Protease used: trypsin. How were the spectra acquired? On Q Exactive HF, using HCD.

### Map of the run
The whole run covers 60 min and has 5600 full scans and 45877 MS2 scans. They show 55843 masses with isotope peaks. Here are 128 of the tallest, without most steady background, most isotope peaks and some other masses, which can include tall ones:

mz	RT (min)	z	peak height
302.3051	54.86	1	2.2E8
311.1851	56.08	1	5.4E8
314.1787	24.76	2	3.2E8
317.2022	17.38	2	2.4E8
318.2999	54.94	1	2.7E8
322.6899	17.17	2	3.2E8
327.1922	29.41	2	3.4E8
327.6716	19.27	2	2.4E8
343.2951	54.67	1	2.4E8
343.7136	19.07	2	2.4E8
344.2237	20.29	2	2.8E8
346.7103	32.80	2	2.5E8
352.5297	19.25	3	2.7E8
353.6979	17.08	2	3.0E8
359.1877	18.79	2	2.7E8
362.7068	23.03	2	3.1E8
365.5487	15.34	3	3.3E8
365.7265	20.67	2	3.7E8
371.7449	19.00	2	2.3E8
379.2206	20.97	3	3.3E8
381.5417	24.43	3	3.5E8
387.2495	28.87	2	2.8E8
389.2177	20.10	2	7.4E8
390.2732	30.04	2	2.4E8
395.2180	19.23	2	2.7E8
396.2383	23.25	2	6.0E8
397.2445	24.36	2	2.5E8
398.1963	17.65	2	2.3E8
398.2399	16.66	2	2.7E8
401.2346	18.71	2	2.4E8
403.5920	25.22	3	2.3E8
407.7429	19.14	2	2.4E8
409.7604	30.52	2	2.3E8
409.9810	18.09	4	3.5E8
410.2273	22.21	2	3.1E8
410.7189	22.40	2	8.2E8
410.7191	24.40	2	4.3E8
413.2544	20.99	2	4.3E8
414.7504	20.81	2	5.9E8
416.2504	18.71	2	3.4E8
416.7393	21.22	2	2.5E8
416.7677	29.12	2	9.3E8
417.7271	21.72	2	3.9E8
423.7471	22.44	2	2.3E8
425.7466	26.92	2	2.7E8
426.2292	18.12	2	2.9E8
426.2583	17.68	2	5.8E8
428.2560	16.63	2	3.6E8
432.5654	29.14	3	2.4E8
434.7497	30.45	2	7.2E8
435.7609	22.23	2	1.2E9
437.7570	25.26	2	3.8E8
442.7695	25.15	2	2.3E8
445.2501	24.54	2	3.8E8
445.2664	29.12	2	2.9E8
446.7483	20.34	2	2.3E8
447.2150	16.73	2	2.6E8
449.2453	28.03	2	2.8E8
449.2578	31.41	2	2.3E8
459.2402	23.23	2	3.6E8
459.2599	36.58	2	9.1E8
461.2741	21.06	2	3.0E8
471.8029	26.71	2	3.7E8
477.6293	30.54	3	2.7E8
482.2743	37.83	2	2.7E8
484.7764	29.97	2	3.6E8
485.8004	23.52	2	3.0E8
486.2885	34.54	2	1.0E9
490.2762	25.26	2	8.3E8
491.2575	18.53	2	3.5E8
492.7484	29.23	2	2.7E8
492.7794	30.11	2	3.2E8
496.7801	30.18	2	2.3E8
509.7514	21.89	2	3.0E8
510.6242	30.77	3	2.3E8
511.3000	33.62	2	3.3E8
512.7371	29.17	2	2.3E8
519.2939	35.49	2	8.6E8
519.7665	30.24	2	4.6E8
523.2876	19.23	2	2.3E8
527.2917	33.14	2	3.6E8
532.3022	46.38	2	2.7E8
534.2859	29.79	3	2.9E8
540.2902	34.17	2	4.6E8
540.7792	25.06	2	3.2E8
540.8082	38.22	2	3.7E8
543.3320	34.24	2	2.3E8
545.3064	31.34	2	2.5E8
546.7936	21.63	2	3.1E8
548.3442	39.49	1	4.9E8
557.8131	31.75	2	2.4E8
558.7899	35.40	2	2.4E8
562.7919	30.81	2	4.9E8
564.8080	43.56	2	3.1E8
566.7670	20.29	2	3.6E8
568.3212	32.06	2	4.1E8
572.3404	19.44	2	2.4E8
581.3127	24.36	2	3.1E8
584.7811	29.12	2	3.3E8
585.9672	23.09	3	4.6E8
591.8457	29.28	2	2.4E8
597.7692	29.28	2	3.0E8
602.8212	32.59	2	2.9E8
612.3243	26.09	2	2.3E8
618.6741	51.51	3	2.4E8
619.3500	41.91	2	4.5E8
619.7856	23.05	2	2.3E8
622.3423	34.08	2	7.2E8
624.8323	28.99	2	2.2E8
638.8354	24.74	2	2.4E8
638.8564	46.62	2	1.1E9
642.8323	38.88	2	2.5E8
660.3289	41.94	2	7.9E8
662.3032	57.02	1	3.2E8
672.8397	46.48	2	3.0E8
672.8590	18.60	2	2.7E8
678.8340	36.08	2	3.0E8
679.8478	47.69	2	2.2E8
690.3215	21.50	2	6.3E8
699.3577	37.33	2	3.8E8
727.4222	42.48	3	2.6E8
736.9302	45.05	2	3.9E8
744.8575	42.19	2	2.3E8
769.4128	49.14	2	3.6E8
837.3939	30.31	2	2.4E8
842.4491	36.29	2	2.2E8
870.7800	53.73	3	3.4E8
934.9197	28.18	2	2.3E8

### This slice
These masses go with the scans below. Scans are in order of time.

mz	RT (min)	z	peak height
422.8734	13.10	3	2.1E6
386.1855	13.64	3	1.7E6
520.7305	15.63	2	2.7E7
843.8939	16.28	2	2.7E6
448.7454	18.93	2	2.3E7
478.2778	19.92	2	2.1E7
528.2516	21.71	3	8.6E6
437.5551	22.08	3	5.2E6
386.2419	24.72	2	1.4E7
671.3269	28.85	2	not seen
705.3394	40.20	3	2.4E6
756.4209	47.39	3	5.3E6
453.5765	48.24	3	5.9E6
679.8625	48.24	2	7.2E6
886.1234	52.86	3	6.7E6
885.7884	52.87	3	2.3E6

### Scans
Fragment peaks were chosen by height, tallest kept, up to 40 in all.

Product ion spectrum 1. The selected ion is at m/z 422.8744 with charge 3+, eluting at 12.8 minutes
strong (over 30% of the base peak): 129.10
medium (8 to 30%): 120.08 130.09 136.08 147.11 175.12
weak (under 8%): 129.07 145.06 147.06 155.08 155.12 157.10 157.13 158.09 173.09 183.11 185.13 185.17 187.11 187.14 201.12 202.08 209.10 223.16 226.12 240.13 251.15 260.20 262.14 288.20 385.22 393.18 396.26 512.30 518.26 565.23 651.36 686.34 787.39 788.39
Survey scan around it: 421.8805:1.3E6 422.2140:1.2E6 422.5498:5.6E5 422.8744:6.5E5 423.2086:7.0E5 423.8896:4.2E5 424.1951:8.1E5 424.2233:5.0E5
Peak assignments: 129.10 y1-H2O | 147.11 y1 | 130.09 y1-NH3 | 262.14 y2 | 183.11 b2-NH3 | 565.23 y5 | 393.18 y3 | 396.26 b4-H2O
Peptide call: KALTATDGDMDK picked at isotope +1 [85%]

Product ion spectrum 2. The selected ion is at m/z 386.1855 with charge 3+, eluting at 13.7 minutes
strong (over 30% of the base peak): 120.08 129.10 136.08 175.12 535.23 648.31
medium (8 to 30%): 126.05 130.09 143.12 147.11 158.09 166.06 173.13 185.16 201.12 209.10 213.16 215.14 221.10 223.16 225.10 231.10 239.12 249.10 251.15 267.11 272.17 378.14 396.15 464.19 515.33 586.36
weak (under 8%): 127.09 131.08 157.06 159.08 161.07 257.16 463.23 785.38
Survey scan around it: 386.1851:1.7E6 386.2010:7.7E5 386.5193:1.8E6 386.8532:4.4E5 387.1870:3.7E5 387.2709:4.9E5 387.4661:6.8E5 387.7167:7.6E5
Peak assignments: 175.12 y1 | 535.23 y4 | 648.31 y5 | 378.14 internal-EEH-H2O | 396.15 internal-EEH | 215.14 a2 | 464.19 y3 | 158.09 y1-NH3 | 785.38 y6
Peptide call: LEEHIAC(cam)ER [95%]

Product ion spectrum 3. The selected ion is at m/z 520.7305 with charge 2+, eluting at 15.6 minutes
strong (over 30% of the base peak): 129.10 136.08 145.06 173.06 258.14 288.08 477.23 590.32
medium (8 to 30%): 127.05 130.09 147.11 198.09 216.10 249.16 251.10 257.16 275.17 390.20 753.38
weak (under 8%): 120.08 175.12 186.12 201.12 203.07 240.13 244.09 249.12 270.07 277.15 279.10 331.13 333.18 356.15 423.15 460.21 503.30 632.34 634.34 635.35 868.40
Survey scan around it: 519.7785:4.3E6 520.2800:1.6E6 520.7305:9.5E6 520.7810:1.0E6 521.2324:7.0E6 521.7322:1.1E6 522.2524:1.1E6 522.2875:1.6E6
Peak assignments: 136.08 imm Y | 288.08 b3 | 477.23 y4 | 129.10 y1-H2O | 173.06 b2 | 590.32 y5 | 258.14 y2-NH3 | 145.06 a2 | 275.17 y2 | 753.38 y6 | 147.11 y1 | 257.16 y2-H2O | 251.10 internal-DY-CO | 390.20 y3 | 216.10 internal-DQ-CO | 249.16 internal-YL-CO | 130.09 y1-NH3 | 270.07 b3-H2O | 868.40 y7 | 201.12 internal-LS | 279.10 internal-DY | 460.21 y4-NH3 | 331.13 internal-SDQ | 277.15 internal-YL | 203.07 internal-SD | 244.09 internal-DQ
Peptide call: DGDYLSDQK [99%]

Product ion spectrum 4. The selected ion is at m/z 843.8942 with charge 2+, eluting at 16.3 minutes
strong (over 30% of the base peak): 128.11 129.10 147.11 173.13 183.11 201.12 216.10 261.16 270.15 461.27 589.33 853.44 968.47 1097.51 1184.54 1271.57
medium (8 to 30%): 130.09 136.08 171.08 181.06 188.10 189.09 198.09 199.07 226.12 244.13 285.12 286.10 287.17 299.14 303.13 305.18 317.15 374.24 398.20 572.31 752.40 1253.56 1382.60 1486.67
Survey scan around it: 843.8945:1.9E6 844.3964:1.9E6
Peak assignments: 1271.57 y11 | 201.12 b2 | 173.13 a2 | 216.10 internal-SQ | 461.27 y4 | 1184.54 y10 | 261.16 y2 | 129.10 y1-H2O | 968.47 y8 | 183.11 b2-H2O | 853.44 y7 | 589.33 y5 | 270.15 b3-H2O | 1097.51 y9 | 147.11 y1 | 1486.67 y13 | 752.40 y6 | 303.13 internal-SQS | 374.24 y3 | 171.08 internal-TS-H2O | 198.09 internal-SQ-H2O | 136.08 imm Y | 244.13 y2-NH3 | 572.31 y5-NH3 | 1253.56 y11-H2O | 1382.60 y12-NH3 | 189.09 internal-TS | 285.12 internal-SQS-H2O | 299.14 internal-TSQ-H2O | 317.15 internal-TSQ | 130.09 y1-NH3 | 398.20 b4-H2O | 188.10 internal-SQ-CO
Peptide call: VTSQSSEDTYQSLNK [99%]

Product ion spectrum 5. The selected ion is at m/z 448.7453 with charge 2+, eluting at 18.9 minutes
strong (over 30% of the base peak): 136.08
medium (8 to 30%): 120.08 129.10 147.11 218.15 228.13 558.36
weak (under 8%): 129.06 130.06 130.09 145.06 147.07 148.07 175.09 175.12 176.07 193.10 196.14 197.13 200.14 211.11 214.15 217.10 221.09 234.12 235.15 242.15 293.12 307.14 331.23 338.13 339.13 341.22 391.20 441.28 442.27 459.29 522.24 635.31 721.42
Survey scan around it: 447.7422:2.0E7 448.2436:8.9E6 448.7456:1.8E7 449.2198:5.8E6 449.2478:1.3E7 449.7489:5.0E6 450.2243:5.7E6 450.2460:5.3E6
Peak assignments: 136.08 imm Y | 147.11 y1 | 218.15 y2 | 558.36 y5 | 129.10 y1-H2O | 228.13 internal-VQ | 130.09 y1-NH3 | 331.23 y3 | 459.29 y4 | 442.27 y4-NH3 | 193.10 internal-GY-CO | 341.22 internal-VQI | 441.28 y4-H2O | 391.20 internal-YVQ | 214.15 internal-QI-CO | 145.06 a2 | 200.14 y2-H2O | 721.42 y6 | 221.09 internal-GY | 242.15 internal-QI
Peptide call: DGYVQIAK picked at isotope +3 [99%]

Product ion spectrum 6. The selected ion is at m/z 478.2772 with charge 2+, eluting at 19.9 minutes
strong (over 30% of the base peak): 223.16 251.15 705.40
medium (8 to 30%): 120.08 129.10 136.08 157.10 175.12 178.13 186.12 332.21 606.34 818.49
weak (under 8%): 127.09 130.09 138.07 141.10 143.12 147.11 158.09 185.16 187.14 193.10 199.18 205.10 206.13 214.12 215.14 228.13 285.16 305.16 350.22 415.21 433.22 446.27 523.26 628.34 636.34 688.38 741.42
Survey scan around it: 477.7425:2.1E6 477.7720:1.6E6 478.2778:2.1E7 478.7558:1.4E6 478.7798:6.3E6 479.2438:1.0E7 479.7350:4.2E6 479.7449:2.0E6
Peak assignments: 223.16 a2 | 705.40 y6 | 251.15 b2 | 818.49 y7 | 175.12 y1 | 606.34 y5 | 129.10 internal-VG-CO | 120.08 imm F | 332.21 b3-H2O | 157.10 internal-VG | 158.09 y1-NH3 | 305.16 y2-NH3 | 285.16 internal-GVQ | 433.22 y3-NH3 | 350.22 b3 | 688.38 y6-NH3 | 228.13 internal-VQ
Peptide call: HIVGVQFR [99%]

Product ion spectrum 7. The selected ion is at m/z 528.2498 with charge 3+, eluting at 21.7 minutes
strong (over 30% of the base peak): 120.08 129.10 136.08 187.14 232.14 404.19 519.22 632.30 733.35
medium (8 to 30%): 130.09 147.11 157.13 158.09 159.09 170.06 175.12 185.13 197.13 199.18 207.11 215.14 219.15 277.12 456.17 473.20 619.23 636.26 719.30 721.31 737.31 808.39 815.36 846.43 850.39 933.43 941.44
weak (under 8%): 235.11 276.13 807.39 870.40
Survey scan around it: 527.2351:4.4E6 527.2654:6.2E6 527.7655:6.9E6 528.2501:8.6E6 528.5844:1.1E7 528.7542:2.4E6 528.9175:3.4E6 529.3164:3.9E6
Peak assignments: 232.14 y2 | 136.08 imm Y | 175.12 y1 | 737.31 b6 | 719.30 b6-H2O | 158.09 y1-NH3 | 846.43 y7
Peptide call: QQSTYEDLEKEGR [40%]

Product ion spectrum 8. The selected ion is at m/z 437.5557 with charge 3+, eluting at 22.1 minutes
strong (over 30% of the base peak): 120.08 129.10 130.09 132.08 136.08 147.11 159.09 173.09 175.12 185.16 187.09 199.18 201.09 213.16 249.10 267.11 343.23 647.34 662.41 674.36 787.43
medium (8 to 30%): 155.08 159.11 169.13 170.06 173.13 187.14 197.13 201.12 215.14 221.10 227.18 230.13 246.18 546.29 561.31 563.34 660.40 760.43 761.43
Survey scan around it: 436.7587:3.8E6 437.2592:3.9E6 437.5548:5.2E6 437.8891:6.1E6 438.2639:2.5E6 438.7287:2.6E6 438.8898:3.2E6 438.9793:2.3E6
Peak assignments: 175.12 y1 | 674.36 y5 | 787.43 y6 | 159.09 imm W | 230.13 a2 | 546.29 y4
Peptide call: AWEHIQEIER [60%]

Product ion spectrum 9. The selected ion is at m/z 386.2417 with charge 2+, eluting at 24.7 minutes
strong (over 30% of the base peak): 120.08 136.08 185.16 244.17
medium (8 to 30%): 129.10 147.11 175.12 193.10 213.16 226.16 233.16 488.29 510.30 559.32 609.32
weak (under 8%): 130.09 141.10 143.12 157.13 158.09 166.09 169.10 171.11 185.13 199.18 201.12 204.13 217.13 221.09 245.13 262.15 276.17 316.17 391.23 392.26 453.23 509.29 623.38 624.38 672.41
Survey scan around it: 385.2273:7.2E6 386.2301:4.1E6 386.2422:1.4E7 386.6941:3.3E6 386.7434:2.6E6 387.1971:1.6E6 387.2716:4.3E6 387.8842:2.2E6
Peak assignments: 120.08 imm F | 185.16 a2 | 244.17 y2 | 213.16 b2 | 559.32 y5 | 129.10 y1-H2O | 147.11 y1 | 488.29 y4 | 226.16 y2-H2O | 672.41 y6 | 169.10 internal-AP | 141.10 internal-AP-CO | 130.09 y1-NH3 | 157.13 internal-LA-CO | 217.13 internal-PF-CO | 391.23 y3 | 245.13 internal-PF | 185.13 internal-LA | 316.17 internal-APF
Peptide call: VLAPFPK [95%]

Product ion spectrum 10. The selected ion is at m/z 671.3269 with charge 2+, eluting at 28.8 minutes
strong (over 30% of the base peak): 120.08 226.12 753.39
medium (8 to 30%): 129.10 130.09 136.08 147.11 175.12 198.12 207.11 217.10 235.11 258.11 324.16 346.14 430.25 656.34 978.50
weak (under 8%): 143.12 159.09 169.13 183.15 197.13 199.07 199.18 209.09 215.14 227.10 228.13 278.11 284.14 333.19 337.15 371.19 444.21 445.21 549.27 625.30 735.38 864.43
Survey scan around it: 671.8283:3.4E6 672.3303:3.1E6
Peak assignments: 753.39 y6 | 120.08 imm F | 226.12 internal-PQ | 217.10 b2-H2O | 129.10 y1-H2O | 430.25 y3 | 978.50 y8 | 324.16 internal-PPE | 147.11 y1 | 207.11 a2 | 198.12 internal-PQ-CO | 656.34 y5 | 346.14 b3-H2O | 235.11 b2 | 130.09 y1-NH3 | 735.38 y6-H2O | 864.43 y7-NH3 | 209.09 internal-EP-H2O | 227.10 internal-EP | 284.14 internal-PW | 159.09 imm W | 549.27 internal-PQPPE | 333.19 y2
Peptide call: FSEPQPPEPWK [99%]

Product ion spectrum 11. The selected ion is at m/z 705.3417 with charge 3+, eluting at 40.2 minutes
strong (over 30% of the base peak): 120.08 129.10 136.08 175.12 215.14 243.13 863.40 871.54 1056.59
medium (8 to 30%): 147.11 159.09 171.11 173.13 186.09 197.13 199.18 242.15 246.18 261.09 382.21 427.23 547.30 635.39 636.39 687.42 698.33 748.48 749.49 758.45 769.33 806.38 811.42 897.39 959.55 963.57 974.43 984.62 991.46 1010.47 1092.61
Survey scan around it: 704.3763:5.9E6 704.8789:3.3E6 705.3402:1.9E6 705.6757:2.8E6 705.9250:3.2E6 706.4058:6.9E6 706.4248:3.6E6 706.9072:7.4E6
Peak assignments: 120.08 imm F | 863.40 y8 | 136.08 imm Y | 175.12 y1 | 991.46 y9 | 897.39 b7 | 547.30 y4 | 974.43 y9-NH3 | 1010.47 b8 | 769.33 b6 | 806.38 y7
Peptide call: SFHSFYQLLQGGSDQMLR [90%]

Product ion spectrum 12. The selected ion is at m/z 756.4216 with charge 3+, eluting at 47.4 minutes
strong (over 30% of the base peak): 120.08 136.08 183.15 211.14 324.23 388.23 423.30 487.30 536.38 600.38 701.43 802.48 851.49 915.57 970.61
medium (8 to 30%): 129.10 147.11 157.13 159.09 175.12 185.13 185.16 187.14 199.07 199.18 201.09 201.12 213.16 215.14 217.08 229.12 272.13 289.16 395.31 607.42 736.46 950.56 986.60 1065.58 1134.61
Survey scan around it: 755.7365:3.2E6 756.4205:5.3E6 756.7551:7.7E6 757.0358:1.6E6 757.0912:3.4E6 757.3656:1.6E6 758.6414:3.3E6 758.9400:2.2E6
Peak assignments: 802.48 y7 | 701.43 y6 | 487.30 y4 | 600.38 y5 | 423.30 b4 | 211.14 b2 | 324.23 b3 | 183.15 a2 | 915.57 y8 | 851.49 b8 | 388.23 y3 | 536.38 b5 | 175.12 y1 | 986.60 y9 | 1065.58 b10 | 215.14 internal-LT | 607.42 b6 | 736.46 b7 | 289.16 y2 | 950.56 b9 | 199.07 internal-SE-H2O | 187.14 internal-LT-CO | 157.13 internal-IA-CO | 217.08 internal-SE | 1134.61 b11-H2O | 272.13 y2-NH3 | 201.09 internal-AE | 395.31 a4 | 213.16 internal-LV | 185.16 internal-LV-CO | 185.13 internal-IA
Peptide call: PLLVIAEDVDSEALTTLVVNR [99%]

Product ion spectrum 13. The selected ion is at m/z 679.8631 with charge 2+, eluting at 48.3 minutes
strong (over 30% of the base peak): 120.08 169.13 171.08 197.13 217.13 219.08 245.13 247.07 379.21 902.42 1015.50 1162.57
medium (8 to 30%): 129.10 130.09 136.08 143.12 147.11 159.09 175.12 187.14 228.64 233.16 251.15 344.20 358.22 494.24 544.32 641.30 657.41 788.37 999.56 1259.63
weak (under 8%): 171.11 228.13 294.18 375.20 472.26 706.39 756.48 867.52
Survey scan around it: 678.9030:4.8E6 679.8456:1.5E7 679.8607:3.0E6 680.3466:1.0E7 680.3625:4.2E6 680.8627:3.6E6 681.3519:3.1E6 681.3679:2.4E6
Peak assignments: 120.08 imm F | 219.08 a2 | 247.07 b2 | 147.11 y1 | 129.10 y1-H2O | 130.09 y1-NH3 | 999.56 y8 | 657.41 y5 | 544.32 y4 | 294.18 y2 | 756.48 y6
Peptide call: DMLDQVLHLFK [99%]

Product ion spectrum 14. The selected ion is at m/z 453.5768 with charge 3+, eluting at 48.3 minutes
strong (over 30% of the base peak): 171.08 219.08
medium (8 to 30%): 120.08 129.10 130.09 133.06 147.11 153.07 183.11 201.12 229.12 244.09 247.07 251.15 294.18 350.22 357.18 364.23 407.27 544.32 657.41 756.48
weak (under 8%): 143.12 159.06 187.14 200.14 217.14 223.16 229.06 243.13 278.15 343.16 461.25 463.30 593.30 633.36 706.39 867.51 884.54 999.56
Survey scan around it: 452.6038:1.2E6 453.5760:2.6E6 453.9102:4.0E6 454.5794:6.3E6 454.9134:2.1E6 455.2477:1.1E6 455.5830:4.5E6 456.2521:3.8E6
The same neutral mass as scan 13, in a different charge state and at about the same time. Recurring here: scan 13's b2, y1, y2, y4, y5, y6 and y8.
Peak assignments: 219.08 a2 | 147.11 y1 | 251.15 internal-LH | 129.10 y1-H2O | 244.09 internal-DQ | 130.09 y1-NH3 | 657.41 y5 | 544.32 y4 | 120.08 imm F | 247.07 b2 | 294.18 y2 | 756.48 y6 | 407.27 y3 | 201.12 internal-LD-CO | 229.12 internal-LD | 364.23 internal-LHL | 357.18 internal-LDQ | 350.22 internal-VLH | 223.16 internal-LH-CO | 999.56 y8 | 867.51 y7-NH3 | 343.16 internal-DQV | 229.06 b2-H2O | 463.30 internal-VLHL | 884.54 y7
Peptide call: DMLDQVLHLFK [99%]

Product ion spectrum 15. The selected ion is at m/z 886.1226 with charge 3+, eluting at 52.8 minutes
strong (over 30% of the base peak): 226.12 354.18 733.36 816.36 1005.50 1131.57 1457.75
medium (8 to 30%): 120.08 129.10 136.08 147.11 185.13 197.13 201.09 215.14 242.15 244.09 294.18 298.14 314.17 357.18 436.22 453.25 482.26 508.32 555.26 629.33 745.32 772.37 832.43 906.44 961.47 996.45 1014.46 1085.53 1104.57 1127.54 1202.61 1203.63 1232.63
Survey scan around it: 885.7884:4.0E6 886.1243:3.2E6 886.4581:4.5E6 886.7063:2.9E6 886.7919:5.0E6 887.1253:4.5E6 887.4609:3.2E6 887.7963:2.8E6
Peak assignments: 354.18 internal-PQQ | 1005.50 y8 | 1457.75 y12 | 201.09 b2 | 120.08 imm F | 906.44 y7 | 1104.57 y9 | 1232.63 y10 | 772.37 b7 | 314.17 b3 | 482.26 y4 | 129.10 y1-H2O | 147.11 y1 | 136.08 imm Y | 453.25 internal-PQQV | 1085.53 b10 | 629.33 y5 | 294.18 y2
Peptide call: EALAQC(cam)VLAEIPQQVVNYFSTFK picked at isotope +1 [99%]

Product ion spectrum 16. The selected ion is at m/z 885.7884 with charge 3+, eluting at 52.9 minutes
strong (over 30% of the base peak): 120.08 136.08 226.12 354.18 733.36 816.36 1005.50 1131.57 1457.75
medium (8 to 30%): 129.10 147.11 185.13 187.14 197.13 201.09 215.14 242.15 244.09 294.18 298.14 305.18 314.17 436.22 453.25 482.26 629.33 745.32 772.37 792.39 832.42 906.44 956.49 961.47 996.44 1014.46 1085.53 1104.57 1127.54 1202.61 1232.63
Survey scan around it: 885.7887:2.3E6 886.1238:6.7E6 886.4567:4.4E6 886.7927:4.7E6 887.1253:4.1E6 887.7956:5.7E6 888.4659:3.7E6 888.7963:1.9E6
Peak assignments: 226.12 internal-PQ | 1005.50 y8 | 354.18 internal-PQQ | 120.08 imm F | 1457.75 y12 | 136.08 imm Y | 201.09 b2 | 1232.63 y10 | 906.44 y7 | 1104.57 y9 | 129.10 y1-H2O | 772.37 b7 | 482.26 y4 | 147.11 y1 | 453.25 internal-PQQV | 314.17 b3 | 185.13 internal-AL | 1085.53 b10 | 792.39 y6 | 629.33 y5 | 956.49 b9 | 294.18 y2
Peptide call: EALAQC(cam)VLAEIPQQVVNYFSTFK [98%]

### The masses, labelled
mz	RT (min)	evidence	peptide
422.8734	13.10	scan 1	KALTATDGDMDK picked at isotope +1
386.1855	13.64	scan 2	LEEHIAC(cam)ER
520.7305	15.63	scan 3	DGDYLSDQK
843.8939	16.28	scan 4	VTSQSSEDTYQSLNK
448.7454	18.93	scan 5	DGYVQIAK picked at isotope +3
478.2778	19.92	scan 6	HIVGVQFR
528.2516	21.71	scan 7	QQSTYEDLEKEGR (only a guess)
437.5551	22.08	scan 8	AWEHIQEIER (uncertain)
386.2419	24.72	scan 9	VLAPFPK
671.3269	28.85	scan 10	FSEPQPPEPWK
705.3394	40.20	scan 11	SFHSFYQLLQGGSDQMLR
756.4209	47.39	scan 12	PLLVIAEDVDSEALTTLVVNR
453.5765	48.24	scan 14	DMLDQVLHLFK
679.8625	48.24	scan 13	DMLDQVLHLFK
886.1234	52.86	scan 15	EALAQC(cam)VLAEIPQQVVNYFSTFK picked at isotope +1
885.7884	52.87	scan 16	EALAQC(cam)VLAEIPQQVVNYFSTFK